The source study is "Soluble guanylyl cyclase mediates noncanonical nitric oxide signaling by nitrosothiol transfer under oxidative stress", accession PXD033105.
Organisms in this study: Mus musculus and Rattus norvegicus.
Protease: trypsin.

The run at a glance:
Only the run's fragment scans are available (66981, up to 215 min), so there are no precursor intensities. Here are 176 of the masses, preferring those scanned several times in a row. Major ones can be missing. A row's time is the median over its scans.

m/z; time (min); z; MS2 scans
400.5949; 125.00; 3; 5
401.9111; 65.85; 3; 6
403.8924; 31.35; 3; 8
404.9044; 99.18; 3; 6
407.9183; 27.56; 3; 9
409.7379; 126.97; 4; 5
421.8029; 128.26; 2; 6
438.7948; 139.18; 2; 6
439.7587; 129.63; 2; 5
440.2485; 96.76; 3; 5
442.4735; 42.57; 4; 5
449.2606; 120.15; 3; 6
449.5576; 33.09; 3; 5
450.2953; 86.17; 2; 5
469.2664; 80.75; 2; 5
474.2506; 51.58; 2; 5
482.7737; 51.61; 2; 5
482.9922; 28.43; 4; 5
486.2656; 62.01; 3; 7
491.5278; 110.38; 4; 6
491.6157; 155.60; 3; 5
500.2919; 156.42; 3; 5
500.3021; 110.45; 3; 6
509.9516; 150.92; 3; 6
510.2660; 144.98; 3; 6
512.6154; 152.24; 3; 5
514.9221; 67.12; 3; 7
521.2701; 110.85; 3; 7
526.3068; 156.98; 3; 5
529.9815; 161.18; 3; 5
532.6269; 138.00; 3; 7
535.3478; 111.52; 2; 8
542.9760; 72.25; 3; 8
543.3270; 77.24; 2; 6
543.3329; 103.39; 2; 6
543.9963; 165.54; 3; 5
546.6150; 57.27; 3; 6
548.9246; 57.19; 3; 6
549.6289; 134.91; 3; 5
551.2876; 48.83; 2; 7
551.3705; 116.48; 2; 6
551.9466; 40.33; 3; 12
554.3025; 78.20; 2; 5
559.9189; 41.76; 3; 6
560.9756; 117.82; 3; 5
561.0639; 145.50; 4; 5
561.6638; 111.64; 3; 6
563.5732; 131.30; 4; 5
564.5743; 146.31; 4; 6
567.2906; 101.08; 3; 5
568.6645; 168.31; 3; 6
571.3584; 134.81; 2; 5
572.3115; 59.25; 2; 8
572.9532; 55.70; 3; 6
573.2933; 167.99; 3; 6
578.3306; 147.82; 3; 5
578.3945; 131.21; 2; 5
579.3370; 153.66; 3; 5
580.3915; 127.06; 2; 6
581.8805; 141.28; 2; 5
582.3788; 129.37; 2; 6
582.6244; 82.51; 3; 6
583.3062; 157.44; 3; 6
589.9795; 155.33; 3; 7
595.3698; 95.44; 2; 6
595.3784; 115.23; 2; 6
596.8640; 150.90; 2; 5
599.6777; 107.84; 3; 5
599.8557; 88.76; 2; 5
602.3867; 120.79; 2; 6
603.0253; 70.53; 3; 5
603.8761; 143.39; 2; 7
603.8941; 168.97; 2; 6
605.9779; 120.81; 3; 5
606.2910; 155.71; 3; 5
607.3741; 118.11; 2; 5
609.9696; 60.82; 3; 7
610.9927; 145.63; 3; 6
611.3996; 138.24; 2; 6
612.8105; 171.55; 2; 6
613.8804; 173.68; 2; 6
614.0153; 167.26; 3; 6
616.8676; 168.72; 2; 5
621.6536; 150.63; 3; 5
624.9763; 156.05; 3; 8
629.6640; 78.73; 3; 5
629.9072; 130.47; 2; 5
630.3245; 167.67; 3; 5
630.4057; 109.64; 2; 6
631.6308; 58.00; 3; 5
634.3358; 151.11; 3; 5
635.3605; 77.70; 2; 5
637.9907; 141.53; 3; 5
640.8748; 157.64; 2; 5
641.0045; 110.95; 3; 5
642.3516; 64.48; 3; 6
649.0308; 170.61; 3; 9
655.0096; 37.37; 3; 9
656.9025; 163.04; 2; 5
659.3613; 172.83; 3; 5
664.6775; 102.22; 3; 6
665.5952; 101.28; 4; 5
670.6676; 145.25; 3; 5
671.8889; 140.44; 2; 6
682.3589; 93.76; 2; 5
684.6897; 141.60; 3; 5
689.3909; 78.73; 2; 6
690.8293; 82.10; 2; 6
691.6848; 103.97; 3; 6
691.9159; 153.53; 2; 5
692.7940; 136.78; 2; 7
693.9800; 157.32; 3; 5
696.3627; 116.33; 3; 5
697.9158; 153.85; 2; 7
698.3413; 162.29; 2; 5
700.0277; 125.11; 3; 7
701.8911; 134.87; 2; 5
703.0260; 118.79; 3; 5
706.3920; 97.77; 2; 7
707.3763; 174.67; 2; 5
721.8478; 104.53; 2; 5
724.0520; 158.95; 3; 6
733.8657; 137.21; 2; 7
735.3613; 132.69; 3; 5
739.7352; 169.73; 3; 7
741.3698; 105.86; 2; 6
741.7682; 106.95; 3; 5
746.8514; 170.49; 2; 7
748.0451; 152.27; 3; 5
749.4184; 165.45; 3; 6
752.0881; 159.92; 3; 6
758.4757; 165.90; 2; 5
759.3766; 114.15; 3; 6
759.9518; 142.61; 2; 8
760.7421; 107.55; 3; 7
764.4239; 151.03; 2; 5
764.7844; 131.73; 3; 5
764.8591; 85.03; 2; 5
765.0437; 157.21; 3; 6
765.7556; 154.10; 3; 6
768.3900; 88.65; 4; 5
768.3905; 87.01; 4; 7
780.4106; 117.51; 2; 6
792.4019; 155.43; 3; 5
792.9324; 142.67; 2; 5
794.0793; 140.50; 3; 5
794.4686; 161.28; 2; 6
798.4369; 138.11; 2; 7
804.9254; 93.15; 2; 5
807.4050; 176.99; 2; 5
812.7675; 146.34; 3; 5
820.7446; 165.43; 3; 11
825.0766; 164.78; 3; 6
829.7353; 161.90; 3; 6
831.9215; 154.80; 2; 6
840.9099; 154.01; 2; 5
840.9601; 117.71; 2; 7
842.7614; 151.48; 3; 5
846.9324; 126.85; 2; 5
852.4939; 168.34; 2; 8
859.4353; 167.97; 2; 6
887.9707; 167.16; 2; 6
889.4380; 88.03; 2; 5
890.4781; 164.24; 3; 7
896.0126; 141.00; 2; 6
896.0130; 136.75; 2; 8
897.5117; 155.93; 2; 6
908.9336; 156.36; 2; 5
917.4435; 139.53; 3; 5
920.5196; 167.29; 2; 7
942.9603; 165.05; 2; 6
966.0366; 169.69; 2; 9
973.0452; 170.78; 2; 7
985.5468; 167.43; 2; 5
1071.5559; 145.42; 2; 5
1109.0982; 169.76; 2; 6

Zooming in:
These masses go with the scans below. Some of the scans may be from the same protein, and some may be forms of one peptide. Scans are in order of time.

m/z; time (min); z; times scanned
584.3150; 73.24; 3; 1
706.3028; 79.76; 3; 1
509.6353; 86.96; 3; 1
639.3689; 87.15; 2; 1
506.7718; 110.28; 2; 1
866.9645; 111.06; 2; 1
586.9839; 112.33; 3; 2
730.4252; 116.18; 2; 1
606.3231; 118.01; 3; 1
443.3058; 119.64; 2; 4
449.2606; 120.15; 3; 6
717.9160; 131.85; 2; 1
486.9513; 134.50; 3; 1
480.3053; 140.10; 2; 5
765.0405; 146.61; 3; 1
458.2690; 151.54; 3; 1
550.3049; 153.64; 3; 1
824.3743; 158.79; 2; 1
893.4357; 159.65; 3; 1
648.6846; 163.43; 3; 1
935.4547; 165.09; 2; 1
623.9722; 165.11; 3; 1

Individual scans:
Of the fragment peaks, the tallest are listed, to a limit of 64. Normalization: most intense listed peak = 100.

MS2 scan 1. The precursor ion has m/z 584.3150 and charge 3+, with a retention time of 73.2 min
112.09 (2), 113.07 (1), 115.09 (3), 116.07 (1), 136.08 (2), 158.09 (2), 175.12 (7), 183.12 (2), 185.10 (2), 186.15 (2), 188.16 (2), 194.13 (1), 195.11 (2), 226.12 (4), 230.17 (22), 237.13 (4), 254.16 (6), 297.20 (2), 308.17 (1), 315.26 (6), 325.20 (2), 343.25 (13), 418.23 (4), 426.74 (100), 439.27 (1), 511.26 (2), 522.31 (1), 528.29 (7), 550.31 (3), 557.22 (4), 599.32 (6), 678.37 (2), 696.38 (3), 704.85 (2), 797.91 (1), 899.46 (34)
Fragment assignments:
mz,ion
175.12,y1
528.29,y4
599.32,y5
426.74,y7++
704.85,y12++
343.25,b1
899.46,b6
158.09,y1-NH3
511.26,y4-NH3
418.23,y7-NH3++
315.26,a1
226.12,PQ internal
254.16,PR internal
325.20,PRA internal
550.31,PRAPQ internal
557.22,PSQED internal
678.37,PRAPQQ internal
112.09,Imm-R-NH3
230.17,cleaved tag
Putative peptide: [TMT6plex]-LPSQEDPRAPQQR
Reliability: 0.90
From: Coiled-coil domain-containing protein 22 (Ccdc22, P86182, Rattus norvegicus)

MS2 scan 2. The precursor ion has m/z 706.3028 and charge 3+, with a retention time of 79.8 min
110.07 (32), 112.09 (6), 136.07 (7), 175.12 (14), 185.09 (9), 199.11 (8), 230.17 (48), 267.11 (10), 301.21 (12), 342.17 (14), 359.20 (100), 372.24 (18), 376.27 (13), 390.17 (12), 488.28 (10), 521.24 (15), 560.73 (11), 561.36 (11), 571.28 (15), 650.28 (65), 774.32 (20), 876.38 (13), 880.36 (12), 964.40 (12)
Fragment assignments:
mz,ion
175.12,y1
359.20,y3
571.28,y5
301.21,b1
372.24,b2
521.24,b3
650.28,b4
876.38,b6
342.17,y3-NH3
185.09,PS internal
267.11,EH internal
110.07,Imm-H
112.09,Imm-R-NH3
230.17,cleaved tag
Putative peptide: [TMT6plex]-AAC[Methylthio]EPESSTEHEPDPSR
Reliability: 0.99
From: G-protein coupled receptor-associated sorting protein 1 (Gprasp1, Q920R4, Rattus norvegicus)

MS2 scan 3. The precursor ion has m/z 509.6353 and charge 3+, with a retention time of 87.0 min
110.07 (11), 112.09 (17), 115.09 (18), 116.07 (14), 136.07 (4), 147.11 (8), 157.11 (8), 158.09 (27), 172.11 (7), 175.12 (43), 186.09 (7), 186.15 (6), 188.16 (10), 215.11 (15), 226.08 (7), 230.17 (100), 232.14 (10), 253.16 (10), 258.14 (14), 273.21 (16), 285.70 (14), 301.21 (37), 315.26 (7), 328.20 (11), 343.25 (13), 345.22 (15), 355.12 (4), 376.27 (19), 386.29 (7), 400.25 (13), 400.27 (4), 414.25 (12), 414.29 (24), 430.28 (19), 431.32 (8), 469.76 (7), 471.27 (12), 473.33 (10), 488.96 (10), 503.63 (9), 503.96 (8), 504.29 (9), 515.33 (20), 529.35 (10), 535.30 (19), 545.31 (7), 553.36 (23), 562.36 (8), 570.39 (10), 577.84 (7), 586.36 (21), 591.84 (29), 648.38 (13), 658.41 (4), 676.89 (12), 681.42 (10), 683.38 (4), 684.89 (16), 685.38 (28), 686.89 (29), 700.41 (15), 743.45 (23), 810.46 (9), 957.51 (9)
Fragment assignments:
mz,ion
175.12,y1
232.14,y2
345.22,y3
515.33,y5
586.36,y6
700.41,y7
957.51,y9
301.21,b1
414.29,b2
570.39,b3
285.70,b3++
414.25,b5++
471.27,b6++
535.30,b8++
591.84,b9++
648.38,b10++
676.89,b11++
157.11,y1-H2O
158.09,y1-NH3
215.11,y2-NH3
328.20,y3-NH3
683.38,y7-NH3
553.36,b3-NH3
681.42,b4-NH3
810.46,b5-NH3
273.21,a1
386.29,a2
503.63,precursor-H2O+++
503.96,precursor-NH3+++
186.09,NA internal
112.09,Imm-R-NH3
230.17,cleaved tag
504.29,precursor-NH3+++ iso1
Putative peptide: [TMT6plex]-ALRQENAGLLGR
Reliability: 0.99
From: Coiled-coil domain-containing protein 22 (Ccdc22, P86182, Rattus norvegicus)

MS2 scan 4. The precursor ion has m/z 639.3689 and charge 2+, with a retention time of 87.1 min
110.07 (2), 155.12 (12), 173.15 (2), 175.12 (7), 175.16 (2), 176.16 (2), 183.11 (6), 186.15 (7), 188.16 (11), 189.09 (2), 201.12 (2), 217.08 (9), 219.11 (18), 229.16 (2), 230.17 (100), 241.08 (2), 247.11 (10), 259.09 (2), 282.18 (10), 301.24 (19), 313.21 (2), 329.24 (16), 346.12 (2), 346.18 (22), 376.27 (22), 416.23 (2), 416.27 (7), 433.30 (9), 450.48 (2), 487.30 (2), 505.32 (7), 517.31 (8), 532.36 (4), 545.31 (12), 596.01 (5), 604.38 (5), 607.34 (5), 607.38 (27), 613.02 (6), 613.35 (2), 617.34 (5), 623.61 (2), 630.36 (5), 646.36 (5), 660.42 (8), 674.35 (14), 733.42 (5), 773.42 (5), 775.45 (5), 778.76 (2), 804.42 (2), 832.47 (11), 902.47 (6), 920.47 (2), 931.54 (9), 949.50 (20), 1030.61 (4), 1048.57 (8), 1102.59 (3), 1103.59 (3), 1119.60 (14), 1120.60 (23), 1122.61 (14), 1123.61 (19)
Fragment assignments:
mz,ion
376.27,y1
505.32,y2
604.38,y3
733.42,y4
949.50,y6
329.24,b1
416.27,b2
545.31,b3
674.35,b4
773.42,b5
902.47,b6
487.30,y2-H2O
301.24,a1
517.31,a3
646.36,a4
630.36,precursor-H2O++
346.12,SEE internal
230.17,cleaved tag
Putative peptide: [TMT6plex]-VSEEVEK[TMT6plex]
Reliability: 0.99
From: Protein AATF (Aatf, Q9QYW0, Rattus norvegicus) (or a close relative)

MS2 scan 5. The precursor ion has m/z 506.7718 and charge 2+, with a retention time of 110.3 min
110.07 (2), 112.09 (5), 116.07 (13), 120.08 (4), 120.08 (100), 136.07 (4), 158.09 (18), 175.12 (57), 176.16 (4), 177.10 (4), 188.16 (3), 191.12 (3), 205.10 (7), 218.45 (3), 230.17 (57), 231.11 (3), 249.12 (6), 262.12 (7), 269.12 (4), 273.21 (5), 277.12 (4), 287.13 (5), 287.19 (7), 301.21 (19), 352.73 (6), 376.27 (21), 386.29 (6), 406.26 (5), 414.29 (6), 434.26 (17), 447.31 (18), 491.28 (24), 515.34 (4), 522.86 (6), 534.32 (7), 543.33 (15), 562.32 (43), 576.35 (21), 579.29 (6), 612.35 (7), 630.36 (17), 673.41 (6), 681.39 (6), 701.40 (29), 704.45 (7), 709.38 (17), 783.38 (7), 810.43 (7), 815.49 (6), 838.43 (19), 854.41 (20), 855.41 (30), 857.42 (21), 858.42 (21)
Fragment assignments:
mz,ion
175.12,y1
579.29,y5
287.19,b1
434.26,b2
491.28,b3
562.32,b4
709.38,b5
838.43,b6
158.09,y1-NH3
287.13,y2-NH3
406.26,a2
534.32,a4
681.39,a5
810.43,a6
177.10,FG-CO internal
205.10,FG internal
249.12,FE-CO internal
277.12,FE internal
112.09,Imm-R-NH3
120.08,Imm-F
230.17,cleaved tag
Putative peptide: [TMT6plex]-GFGAFER
Reliability: 0.98
From: Protein AATF (Aatf, Q9QYW0, Rattus norvegicus)

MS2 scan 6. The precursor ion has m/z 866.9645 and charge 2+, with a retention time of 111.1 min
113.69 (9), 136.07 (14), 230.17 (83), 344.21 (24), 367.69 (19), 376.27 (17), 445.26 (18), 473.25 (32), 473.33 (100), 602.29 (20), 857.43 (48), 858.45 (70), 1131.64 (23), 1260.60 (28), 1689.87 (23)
Fragment assignments:
mz,ion
376.27,y1
473.33,y2
1131.64,y8
344.21,b1
473.25,b2
602.29,b3
1260.60,b9
445.26,a2
858.45,precursor-NH3++
136.07,Imm-Y
230.17,cleaved tag
Putative peptide: [TMT6plex]-NEEPYGNLNPK[TMT6plex]
Reliability: 0.99
From: Phosphatidylinositol 4-kinase type 2-alpha (Pi4k2a, Q99M64, Rattus norvegicus)

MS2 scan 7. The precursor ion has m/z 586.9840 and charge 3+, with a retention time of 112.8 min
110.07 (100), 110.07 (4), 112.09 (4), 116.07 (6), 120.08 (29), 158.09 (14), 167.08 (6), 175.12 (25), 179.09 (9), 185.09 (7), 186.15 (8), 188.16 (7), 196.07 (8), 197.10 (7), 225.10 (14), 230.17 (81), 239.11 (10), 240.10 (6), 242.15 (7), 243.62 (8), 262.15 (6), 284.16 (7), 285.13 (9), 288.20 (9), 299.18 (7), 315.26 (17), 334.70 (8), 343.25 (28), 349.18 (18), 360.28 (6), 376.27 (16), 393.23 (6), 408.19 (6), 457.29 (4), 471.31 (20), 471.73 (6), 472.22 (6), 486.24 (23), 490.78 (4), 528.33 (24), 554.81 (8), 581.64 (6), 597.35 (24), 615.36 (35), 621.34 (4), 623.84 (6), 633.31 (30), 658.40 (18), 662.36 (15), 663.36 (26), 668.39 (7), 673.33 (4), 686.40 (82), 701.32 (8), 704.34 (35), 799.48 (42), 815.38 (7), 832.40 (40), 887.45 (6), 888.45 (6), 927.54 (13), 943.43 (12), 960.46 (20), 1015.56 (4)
Fragment assignments:
mz,ion
175.12,y1
262.15,y2
349.18,y3
486.24,y4
243.62,y4++
633.31,y5
704.34,y6
832.40,y7
960.46,y8
343.25,b1
471.31,b2
528.33,b3
615.36,b4
686.40,b5
799.48,b6
927.54,b7
158.09,y1-NH3
815.38,y7-NH3
408.19,y7-NH3++
943.43,y8-NH3
471.73,y8-H2O++
472.22,y8-NH3++
597.35,b4-H2O
668.39,b5-H2O
315.26,a1
658.40,a5
197.10,HS-CO internal
225.10,HS internal
242.15,LQ internal
285.13,FH internal
110.07,Imm-H
112.09,Imm-R-NH3
120.08,Imm-F
230.17,cleaved tag
Putative peptide: [TMT6plex]-LQGSALQQAFHSSR
Reliability: 0.99
From: Coiled-coil domain-containing protein 22 (Ccdc22, P86182, Rattus norvegicus)

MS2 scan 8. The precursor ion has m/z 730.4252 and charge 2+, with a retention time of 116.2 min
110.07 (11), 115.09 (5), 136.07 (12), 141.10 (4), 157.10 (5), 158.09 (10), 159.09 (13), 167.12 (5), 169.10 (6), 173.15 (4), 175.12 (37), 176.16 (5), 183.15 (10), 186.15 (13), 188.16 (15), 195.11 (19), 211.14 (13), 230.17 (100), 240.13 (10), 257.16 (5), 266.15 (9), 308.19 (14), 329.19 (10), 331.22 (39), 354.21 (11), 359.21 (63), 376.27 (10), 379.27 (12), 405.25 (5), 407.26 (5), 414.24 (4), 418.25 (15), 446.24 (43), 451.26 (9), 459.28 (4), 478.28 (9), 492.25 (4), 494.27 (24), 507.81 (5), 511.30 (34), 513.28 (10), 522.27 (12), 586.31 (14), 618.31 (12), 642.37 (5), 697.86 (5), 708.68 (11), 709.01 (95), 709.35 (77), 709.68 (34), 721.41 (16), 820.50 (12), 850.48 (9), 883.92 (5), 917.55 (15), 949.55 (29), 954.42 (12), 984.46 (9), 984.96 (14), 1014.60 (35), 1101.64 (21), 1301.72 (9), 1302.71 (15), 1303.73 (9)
Fragment assignments:
mz,ion
175.12,y1
414.24,y4
511.30,y5
820.50,y8
917.55,y9
459.28,y9++
1014.60,y10
507.81,y10++
1101.64,y11
359.21,b1
446.24,b2
850.48,b6
949.55,b7
158.09,y1-NH3
494.27,y5-NH3
331.22,a1
418.25,a2
240.13,PAA internal
266.15,PPA internal
308.19,PPL internal
405.25,PPPL internal
407.26,PPLV internal
230.17,cleaved tag
Putative peptide: [TMT6plex]-ESPPPLVPPAAR
Reliability: 0.99
From: Methylosome protein WDR77 (Wdr77, Q4QR85, Rattus norvegicus)

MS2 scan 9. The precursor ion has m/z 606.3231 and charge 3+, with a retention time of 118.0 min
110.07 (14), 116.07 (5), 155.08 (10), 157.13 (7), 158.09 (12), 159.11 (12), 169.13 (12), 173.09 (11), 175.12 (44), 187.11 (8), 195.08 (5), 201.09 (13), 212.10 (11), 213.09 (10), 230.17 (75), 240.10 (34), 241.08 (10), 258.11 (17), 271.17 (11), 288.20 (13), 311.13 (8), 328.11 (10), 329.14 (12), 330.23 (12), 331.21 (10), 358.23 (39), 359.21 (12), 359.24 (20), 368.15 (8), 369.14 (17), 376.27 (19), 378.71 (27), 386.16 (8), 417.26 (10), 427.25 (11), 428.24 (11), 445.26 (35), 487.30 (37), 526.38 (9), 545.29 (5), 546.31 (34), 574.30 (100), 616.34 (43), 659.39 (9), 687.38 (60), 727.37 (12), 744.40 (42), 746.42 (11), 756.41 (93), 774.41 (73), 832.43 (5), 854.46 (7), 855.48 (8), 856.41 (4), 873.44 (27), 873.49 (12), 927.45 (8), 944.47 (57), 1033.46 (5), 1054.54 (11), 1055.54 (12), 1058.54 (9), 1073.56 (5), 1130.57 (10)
Fragment assignments:
mz,ion
175.12,y1
288.20,y2
359.24,y3
487.30,y4
616.34,y5
744.40,y6
873.44,y7
944.47,y8
1130.57,y10
358.23,b1
445.26,b2
574.30,b3
687.38,b4
774.41,b5
1073.56,b8
158.09,y1-NH3
271.17,y2-NH3
727.37,y6-NH3
856.41,y7-NH3
927.45,y8-NH3
427.25,b2-H2O
756.41,b5-H2O
330.23,a1
417.26,a2
546.31,a3
659.39,a4
746.42,a5
159.11,SV-CO internal
173.09,AE-CO internal
187.11,SV internal
201.09,AE internal
240.10,EQ-H2O internal
258.11,EQ internal
311.13,AEQ-H2O internal
329.14,AEQ internal
368.15,QEQ-H2O internal
386.16,QEQ internal
230.17,cleaved tag
Putative peptide: [TMT6plex]-QSELSVAEQEQALR
Reliability: 0.99
From: Coiled-coil domain-containing protein 22 (Ccdc22, P86182, Rattus norvegicus)

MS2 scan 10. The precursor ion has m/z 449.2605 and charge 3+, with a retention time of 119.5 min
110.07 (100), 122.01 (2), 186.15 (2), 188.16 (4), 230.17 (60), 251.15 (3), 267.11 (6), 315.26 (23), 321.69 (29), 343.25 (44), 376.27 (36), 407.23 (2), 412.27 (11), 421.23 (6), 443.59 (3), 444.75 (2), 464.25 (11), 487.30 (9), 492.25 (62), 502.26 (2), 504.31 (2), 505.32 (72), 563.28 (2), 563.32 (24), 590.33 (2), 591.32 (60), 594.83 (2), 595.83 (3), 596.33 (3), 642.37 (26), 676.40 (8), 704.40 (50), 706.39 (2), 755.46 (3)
Fragment assignments:
mz,ion
376.27,y1
505.32,y2
642.37,y3
321.69,y3++
755.46,y4
502.26,y6++
343.25,b1
492.25,b2
591.32,b3
704.40,b4
421.23,b5++
487.30,y2-H2O
315.26,a1
464.25,a2
563.32,a3
676.40,a4
251.15,LH internal
267.11,HE internal
110.07,Imm-H
230.17,cleaved tag
Putative peptide: [TMT6plex]-LC[Methylthio]VLHEK[TMT6plex]
Reliability: 0.99
From: Albumin (ALB, P02769, Bos taurus), a common contaminant

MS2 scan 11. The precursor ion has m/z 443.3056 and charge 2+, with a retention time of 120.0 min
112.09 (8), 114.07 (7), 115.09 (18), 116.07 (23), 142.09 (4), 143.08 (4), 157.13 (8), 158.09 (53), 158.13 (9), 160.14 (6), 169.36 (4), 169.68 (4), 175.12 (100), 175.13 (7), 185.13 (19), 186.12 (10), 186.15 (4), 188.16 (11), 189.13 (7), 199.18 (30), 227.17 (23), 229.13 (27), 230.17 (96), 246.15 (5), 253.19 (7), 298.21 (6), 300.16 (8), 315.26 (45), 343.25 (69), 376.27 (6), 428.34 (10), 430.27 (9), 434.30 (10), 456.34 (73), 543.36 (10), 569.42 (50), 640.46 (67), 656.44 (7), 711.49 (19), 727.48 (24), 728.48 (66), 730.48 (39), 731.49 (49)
Fragment assignments: none
Putative peptide: unassigned

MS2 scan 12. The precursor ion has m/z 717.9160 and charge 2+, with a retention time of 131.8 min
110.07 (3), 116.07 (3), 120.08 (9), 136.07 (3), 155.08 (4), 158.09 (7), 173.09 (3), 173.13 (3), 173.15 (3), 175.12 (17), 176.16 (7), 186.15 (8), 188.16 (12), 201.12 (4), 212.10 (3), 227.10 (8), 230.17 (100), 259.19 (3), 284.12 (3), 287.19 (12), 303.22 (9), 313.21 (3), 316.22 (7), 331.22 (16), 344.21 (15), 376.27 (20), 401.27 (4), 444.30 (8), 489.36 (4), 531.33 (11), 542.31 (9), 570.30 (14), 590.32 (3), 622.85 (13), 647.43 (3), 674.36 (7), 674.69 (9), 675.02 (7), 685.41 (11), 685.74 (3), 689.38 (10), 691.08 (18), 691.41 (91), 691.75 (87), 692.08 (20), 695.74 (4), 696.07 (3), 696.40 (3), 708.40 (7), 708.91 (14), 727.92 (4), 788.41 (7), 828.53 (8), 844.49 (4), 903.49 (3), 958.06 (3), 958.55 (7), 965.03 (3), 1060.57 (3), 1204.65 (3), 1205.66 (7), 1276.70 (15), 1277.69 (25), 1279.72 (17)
Fragment assignments:
mz,ion
376.27,y1
489.36,y2
647.43,y4
287.19,b1
344.21,b2
570.30,b4
788.41,b6
259.19,a1
316.22,a2
542.31,a4
708.91,precursor-H2O++
120.08,Imm-F
230.17,cleaved tag
Putative peptide: [TMT6plex]-GGPEFASALK[TMT6plex]
Reliability: 0.90
From: Protein AATF (Aatf, Q9QYW0, Rattus norvegicus)

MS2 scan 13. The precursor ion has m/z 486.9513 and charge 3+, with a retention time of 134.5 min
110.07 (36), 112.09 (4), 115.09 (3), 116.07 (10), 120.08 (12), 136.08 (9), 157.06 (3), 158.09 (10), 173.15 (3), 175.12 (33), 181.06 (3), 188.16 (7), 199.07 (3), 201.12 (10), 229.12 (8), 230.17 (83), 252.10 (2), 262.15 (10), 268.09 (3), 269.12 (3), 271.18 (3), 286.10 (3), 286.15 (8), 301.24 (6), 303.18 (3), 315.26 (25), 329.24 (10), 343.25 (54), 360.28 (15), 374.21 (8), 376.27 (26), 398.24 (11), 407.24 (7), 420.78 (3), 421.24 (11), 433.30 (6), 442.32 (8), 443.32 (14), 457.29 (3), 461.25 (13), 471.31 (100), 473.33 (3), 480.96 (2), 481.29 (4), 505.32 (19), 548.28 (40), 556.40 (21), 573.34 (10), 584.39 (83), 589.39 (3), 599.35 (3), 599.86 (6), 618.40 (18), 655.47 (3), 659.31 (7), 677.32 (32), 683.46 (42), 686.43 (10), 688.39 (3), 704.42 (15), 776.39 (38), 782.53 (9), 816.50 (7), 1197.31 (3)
Fragment assignments:
mz,ion
175.12,y1
303.18,y2
374.21,y3
461.25,y4
548.28,y5
677.32,y6
776.39,y7
343.25,b1
471.31,b2
584.39,b3
683.46,b4
782.53,b5
158.09,y1-NH3
286.15,y2-NH3
659.31,y6-H2O
315.26,a1
443.32,a2
556.40,a3
655.47,a4
201.12,VE-CO internal
229.12,VE internal
112.09,Imm-R-NH3
230.17,cleaved tag
Putative peptide: [TMT6plex]-LQLVVESSAQR
Reliability: 0.99
From: Coiled-coil domain-containing protein 22 (Ccdc22, P86182, Rattus norvegicus)

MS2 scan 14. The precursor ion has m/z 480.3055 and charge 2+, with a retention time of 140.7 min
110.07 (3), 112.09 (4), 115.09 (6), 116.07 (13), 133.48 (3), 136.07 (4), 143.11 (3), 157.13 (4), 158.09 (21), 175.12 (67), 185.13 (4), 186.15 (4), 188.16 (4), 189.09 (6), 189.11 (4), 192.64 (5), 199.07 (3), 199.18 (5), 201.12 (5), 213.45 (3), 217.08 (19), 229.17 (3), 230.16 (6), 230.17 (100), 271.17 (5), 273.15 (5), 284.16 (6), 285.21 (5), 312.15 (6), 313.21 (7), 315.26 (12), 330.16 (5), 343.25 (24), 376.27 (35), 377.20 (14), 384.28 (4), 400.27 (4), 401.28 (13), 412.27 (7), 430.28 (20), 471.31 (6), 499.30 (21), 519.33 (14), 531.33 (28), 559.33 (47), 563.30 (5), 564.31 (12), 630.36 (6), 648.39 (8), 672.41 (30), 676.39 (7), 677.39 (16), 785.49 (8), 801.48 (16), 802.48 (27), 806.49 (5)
Fragment assignments: none
Putative peptide: none found

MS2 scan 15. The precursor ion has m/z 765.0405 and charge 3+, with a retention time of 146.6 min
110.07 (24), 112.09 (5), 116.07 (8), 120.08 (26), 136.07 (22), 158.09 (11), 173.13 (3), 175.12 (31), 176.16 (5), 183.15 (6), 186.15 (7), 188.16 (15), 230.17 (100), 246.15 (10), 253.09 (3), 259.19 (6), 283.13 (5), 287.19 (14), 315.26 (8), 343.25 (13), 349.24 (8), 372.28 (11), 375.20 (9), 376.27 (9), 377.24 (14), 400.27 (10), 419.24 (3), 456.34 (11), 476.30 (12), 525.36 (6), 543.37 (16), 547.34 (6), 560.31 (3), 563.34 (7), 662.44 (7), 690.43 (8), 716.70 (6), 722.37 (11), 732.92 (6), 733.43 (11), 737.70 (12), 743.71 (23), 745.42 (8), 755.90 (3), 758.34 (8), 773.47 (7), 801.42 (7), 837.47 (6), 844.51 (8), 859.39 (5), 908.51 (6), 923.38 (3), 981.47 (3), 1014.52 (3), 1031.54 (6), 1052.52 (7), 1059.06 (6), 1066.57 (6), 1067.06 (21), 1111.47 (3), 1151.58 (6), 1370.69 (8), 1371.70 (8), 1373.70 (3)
Fragment assignments:
mz,ion
175.12,y1
246.15,y2
375.20,y3
923.38,y8
343.25,b1
456.34,b2
543.37,b3
690.43,b4
837.47,b5
908.51,b6
158.09,y1-NH3
758.34,y7-CH4SO
859.39,y8-CH4SO
1111.47,y10-CH4SO
525.36,b3-H2O
773.47,b5-CH4SO
844.51,b6-CH4SO
315.26,a1
662.44,a4
743.71,precursor-CH4SO+++
110.07,Imm-H
112.09,Imm-R-NH3
120.08,Imm-F
230.17,cleaved tag
Putative peptide: [TMT6plex]-LLSFM[Oxidation]APIDHTAM[Oxidation]NDEAR
Reliability: 0.99
From: Protein AATF (Aatf, Q9QYW0, Rattus norvegicus)

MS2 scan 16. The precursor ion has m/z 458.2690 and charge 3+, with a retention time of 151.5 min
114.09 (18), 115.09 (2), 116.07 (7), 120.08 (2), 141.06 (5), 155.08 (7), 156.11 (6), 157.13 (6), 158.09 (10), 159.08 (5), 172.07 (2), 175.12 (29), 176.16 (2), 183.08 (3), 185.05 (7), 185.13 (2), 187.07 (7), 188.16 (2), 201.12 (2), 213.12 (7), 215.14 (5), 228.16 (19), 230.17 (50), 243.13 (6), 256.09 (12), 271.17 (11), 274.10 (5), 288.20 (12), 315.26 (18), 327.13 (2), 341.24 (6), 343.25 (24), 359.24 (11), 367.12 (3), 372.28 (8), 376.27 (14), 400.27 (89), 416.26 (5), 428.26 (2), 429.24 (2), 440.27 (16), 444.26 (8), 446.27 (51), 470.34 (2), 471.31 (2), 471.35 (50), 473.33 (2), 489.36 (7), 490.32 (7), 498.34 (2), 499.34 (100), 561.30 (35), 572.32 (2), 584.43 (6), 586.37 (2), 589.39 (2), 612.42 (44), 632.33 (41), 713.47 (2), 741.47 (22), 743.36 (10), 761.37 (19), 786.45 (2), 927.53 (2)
Fragment assignments:
mz,ion
175.12,y1
288.20,y2
359.24,y3
446.27,y4
561.30,y5
632.33,y6
761.37,y7
343.25,b1
400.27,b2
499.34,b3
612.42,b4
741.47,b5
927.53,b7
158.09,y1-NH3
271.17,y2-NH3
428.26,y4-H2O
429.24,y4-NH3
743.36,y7-H2O
315.26,a1
372.28,a2
471.35,a3
584.43,a4
713.47,a5
141.06,SA-H2O internal
157.13,AI-CO internal
159.08,SA internal
185.13,AI internal
187.07,AD internal
215.14,LE-CO internal
243.13,LE internal
256.09,ADS-H2O internal
274.10,ADS internal
230.17,cleaved tag
Putative peptide: [TMT6plex]-LGVLEADSAIR
Reliability: 0.99
From: UPF0696 protein C11orf68 homolog (Bles03, Q566Q8, Rattus norvegicus)

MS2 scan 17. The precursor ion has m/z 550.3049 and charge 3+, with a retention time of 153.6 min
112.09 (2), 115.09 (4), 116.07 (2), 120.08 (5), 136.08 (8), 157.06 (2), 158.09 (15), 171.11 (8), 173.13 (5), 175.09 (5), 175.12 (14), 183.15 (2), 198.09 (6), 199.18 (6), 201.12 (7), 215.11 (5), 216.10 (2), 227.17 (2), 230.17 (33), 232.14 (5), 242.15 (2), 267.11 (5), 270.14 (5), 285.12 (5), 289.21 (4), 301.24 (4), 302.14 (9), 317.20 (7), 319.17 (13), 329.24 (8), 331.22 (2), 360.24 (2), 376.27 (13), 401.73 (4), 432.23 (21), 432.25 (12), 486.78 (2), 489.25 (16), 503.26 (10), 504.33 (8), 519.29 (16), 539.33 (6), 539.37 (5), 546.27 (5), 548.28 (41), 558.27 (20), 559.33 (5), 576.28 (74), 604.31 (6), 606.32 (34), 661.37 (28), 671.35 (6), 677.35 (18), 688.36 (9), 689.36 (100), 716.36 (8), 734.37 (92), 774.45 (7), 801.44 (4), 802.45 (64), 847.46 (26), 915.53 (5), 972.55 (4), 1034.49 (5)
Fragment assignments:
mz,ion
175.12,y1
232.14,y2
319.17,y3
432.25,y4
519.29,y5
606.32,y6
677.35,y7
734.37,y8
847.46,y9
317.20,b1
432.23,b2
489.25,b3
576.28,b4
689.36,b5
802.45,b6
915.53,b7
972.55,b8
158.09,y1-NH3
215.11,y2-NH3
302.14,y3-NH3
716.36,y8-H2O
558.27,b4-H2O
671.35,b5-H2O
289.21,a1
548.28,a4
661.37,a5
774.45,a6
171.11,LG internal
173.13,SL-CO internal
198.09,GAS-H2O internal
199.18,LL-CO internal
201.12,SL internal
216.10,GAS internal
227.17,LL internal
242.15,LGA internal
112.09,Imm-R-NH3
230.17,cleaved tag
Putative peptide: [TMT6plex]-SDGSLLLGASSLSGR
Reliability: 0.99
From: Methylosome protein WDR77 (Wdr77, Q4QR85, Rattus norvegicus)

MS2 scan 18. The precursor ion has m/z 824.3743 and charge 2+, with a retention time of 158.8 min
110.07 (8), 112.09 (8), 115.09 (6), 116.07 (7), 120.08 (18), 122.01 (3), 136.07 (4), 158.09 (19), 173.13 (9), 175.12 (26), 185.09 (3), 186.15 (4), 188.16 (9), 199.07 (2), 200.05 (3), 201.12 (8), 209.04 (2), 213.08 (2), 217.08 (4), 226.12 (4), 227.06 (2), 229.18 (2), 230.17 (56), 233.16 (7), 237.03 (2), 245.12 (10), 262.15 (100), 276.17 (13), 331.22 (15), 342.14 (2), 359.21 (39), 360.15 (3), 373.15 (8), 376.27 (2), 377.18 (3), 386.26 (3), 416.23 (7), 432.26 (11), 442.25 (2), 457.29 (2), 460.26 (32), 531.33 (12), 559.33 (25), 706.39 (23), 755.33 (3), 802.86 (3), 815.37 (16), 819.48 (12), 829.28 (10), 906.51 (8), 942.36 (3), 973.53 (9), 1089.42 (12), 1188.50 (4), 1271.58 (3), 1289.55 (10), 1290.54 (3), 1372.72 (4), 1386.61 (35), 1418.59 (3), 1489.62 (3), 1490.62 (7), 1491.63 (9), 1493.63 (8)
Fragment assignments:
mz,ion
175.12,y1
262.15,y2
377.18,y3
829.28,y7
942.36,y8
1089.42,y9
1188.50,y10
1289.55,y11
359.21,b1
460.26,b2
559.33,b3
706.39,b4
819.48,b5
906.51,b6
1271.58,b9
1386.61,b10
158.09,y1-NH3
245.12,y2-NH3
360.15,y3-NH3
442.25,b2-H2O
331.22,a1
432.26,a2
531.33,a3
815.37,precursor-H2O++
173.13,TV-CO internal
199.07,SE-H2O internal
201.12,TV internal
209.04,SC[Methylthio]-CO internal
217.08,SE internal
237.03,SC[Methylthio] internal
112.09,Imm-R-NH3
120.08,Imm-F
230.17,cleaved tag
Putative peptide: [TMT6plex]-ETVFLSC[Methylthio]SEDSR
Reliability: 0.99
From: Methylosome protein WDR77 (Wdr77, Q4QR85, Rattus norvegicus)

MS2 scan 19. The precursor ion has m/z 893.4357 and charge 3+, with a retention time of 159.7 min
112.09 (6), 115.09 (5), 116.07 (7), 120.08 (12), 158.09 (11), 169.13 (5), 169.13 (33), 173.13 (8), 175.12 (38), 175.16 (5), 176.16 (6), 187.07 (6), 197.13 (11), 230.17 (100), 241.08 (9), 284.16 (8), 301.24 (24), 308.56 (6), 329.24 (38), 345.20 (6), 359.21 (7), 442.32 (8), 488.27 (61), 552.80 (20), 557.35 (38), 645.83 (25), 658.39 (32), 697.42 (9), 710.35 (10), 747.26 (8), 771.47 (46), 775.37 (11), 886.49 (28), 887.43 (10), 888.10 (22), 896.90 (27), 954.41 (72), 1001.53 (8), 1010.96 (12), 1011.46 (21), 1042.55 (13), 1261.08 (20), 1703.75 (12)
Fragment assignments:
mz,ion
175.12,y1
658.39,y6
771.47,y7
886.49,y8
1703.75,y15
329.24,b1
442.32,b2
557.35,b3
488.27,b6++
552.80,b7++
645.83,b9++
710.35,b10++
896.90,b13++
954.41,b14++
1010.96,b15++
158.09,y1-NH3
301.24,a1
887.43,precursor-H2O+++
169.13,PV-CO internal
187.07,EG internal
197.13,PV internal
284.16,PVS internal
112.09,Imm-R-NH3
120.08,Imm-F
230.17,cleaved tag
1011.46,b15++ iso1
Putative peptide: [TMT6plex]-VIDRFDEGEEEEDDLPVSSIR
Reliability: 0.99
From: Protein AATF (Aatf, Q9QYW0, Rattus norvegicus)

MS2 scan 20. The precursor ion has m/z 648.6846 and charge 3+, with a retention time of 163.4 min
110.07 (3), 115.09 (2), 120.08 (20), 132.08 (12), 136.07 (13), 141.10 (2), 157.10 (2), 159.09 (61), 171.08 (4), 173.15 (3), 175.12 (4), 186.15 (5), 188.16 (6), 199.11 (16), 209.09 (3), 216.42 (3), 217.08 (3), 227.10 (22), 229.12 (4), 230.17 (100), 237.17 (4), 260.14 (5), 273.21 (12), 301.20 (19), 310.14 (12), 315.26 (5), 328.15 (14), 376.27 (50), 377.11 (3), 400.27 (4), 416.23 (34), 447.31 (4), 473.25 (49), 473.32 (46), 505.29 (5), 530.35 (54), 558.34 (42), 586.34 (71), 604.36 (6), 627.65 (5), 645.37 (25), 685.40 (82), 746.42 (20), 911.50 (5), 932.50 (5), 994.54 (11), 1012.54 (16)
Fragment assignments:
mz,ion
376.27,y1
473.32,y2
237.17,y2++
530.35,y3
645.37,y4
746.42,y5
932.50,y6
301.20,b1
416.23,b2
473.25,b3
586.34,b4
685.40,b5
911.50,b7
1012.54,b8
994.54,b8-H2O
273.21,a1
558.34,a4
199.11,PE-CO internal
209.09,PE-H2O internal
217.08,TD internal
227.10,PE internal
310.14,PET-H2O internal
328.15,PET internal
159.09,Imm-W
230.17,cleaved tag
Putative peptide: [TMT6plex]-ADGIVPETWTDGPK[TMT6plex]
Reliability: 0.99
From: Large ribosomal subunit protein uL24m (Mrpl24, Q66H47, Rattus norvegicus)

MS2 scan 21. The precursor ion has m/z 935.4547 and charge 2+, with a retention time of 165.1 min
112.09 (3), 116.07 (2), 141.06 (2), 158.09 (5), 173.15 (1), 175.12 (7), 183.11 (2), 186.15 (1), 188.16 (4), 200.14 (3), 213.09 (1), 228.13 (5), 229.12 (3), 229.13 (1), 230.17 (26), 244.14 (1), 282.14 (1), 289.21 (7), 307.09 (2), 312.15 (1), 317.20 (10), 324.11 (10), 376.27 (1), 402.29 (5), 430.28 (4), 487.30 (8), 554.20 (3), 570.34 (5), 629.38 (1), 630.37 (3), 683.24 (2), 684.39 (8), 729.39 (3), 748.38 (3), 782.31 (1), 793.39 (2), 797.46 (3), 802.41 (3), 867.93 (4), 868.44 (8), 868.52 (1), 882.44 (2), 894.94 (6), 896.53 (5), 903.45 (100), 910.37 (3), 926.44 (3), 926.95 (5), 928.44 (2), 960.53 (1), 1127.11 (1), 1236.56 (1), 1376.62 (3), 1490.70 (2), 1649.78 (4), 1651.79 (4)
Fragment assignments:
mz,ion
175.12,y1
324.11,y2
554.20,y4
683.24,y5
782.31,y6
910.37,y7
1236.56,y10
317.20,b1
430.28,b2
487.30,b3
748.38,b5
960.53,b7
158.09,y1-NH3
307.09,y2-NH3
1376.62,y12-CH4SO
570.34,b4-CH4SO
684.39,b5-CH4SO
797.46,b6-CH4SO
896.53,b7-CH4SO
289.21,a1
402.29,a2
903.45,precursor-CH4SO++
926.44,precursor-H2O++
926.95,precursor-NH3++
112.09,Imm-R-NH3
230.17,cleaved tag
Putative peptide: [TMT6plex]-SLGM[Oxidation]NLVQVETEC[Methylthio]R
Reliability: 0.99
From: Coiled-coil domain-containing protein 22 (Ccdc22, P86182, Rattus norvegicus)

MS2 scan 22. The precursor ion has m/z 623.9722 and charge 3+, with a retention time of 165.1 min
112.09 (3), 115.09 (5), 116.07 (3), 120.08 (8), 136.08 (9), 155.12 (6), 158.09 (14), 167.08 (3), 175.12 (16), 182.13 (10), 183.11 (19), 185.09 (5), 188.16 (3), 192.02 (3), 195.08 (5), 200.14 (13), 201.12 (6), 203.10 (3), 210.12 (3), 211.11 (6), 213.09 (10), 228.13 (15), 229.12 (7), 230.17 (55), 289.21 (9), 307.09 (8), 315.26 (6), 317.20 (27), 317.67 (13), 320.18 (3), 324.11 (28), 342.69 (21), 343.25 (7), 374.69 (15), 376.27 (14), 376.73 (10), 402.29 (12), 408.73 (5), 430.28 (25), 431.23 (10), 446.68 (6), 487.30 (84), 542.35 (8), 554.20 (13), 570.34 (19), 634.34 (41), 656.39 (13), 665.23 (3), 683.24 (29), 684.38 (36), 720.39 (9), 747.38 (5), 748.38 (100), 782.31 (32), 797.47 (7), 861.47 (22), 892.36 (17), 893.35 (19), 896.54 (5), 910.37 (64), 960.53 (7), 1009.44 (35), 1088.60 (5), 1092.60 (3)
Same neutral mass as scan 21, in a different charge state and at about the same time. Shared peaks include that scan's b5, b7, y1, y2, y4, y5, y6 and y7.
Fragment assignments:
mz,ion
175.12,y1
324.11,y2
554.20,y4
683.24,y5
782.31,y6
910.37,y7
1009.44,y8
317.20,b1
430.28,b2
487.30,b3
634.34,b4
748.38,b5
861.47,b6
960.53,b7
1088.60,b8
158.09,y1-NH3
307.09,y2-NH3
665.23,y5-H2O
892.36,y7-H2O
893.35,y7-NH3
446.68,y7-H2O++
570.34,b4-CH4SO
684.38,b5-CH4SO
797.47,b6-CH4SO
896.54,b7-CH4SO
289.21,a1
402.29,a2
720.39,a5
200.14,NL-CO internal
201.12,VE-CO internal
211.11,VE-H2O internal
228.13,NL internal
229.12,VE internal
112.09,Imm-R-NH3
230.17,cleaved tag
Putative peptide: [TMT6plex]-SLGM[Oxidation]NLVQVETEC[Methylthio]R
Reliability: 0.99
From: Coiled-coil domain-containing protein 22 (Ccdc22, P86182, Rattus norvegicus)

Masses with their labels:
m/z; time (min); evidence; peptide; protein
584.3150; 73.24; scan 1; [TMT6plex]-LPSQEDPRAPQQR; Ccdc22
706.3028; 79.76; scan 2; [TMT6plex]-AAC[Methylthio]EPESSTEHEPDPSR; Gprasp1
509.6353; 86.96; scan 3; [TMT6plex]-ALRQENAGLLGR; Ccdc22
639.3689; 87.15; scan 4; [TMT6plex]-VSEEVEK[TMT6plex]; Aatf (or a close relative)
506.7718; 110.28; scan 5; [TMT6plex]-GFGAFER; Aatf
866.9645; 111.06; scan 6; [TMT6plex]-NEEPYGNLNPK[TMT6plex]; Pi4k2a
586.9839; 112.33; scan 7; [TMT6plex]-LQGSALQQAFHSSR; Ccdc22
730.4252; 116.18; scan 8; [TMT6plex]-ESPPPLVPPAAR; Wdr77
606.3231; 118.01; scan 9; [TMT6plex]-QSELSVAEQEQALR; Ccdc22
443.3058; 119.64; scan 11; unknown; -
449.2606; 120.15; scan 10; [TMT6plex]-LC[Methylthio]VLHEK[TMT6plex]; ALB of Bos taurus, a contaminant
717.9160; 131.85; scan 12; [TMT6plex]-GGPEFASALK[TMT6plex]; Aatf
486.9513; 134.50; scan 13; [TMT6plex]-LQLVVESSAQR; Ccdc22
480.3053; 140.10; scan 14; unknown; -
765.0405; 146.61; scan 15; [TMT6plex]-LLSFM[Oxidation]APIDHTAM[Oxidation]NDEAR; Aatf
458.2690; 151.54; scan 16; [TMT6plex]-LGVLEADSAIR; Bles03
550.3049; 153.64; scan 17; [TMT6plex]-SDGSLLLGASSLSGR; Wdr77
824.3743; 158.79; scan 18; [TMT6plex]-ETVFLSC[Methylthio]SEDSR; Wdr77
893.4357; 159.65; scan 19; [TMT6plex]-VIDRFDEGEEEEDDLPVSSIR; Aatf
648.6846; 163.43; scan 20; [TMT6plex]-ADGIVPETWTDGPK[TMT6plex]; Mrpl24
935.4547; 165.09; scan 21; [TMT6plex]-SLGM[Oxidation]NLVQVETEC[Methylthio]R; Ccdc22
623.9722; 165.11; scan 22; [TMT6plex]-SLGM[Oxidation]NLVQVETEC[Methylthio]R; Ccdc22

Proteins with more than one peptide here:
- Scans 1, 3, 7, 9, 13, 21 and 22: 6 peptides of Coiled-coil domain-containing protein 22 (Ccdc22, P86182, Rattus norvegicus). These scans cover residues 155-168, 235-247, 357-384, 403-413 and 612-623 of its 627 residues.
- Scans 4, 5, 12, 15 and 19: 5 peptides of Protein AATF (Aatf, Q9QYW0, Rattus norvegicus). These scans cover residues 36-56, 181-187, 231-240, 347-353 and 486-503 of its 523 residues. 1 of the peptides could also come from a close relative.
- Scans 8, 17 and 18: 3 peptides of Methylosome protein WDR77 (Wdr77, Q4QR85, Rattus norvegicus). These scans cover residues 4-15, 38-52 and 180-191 of its 342 residues.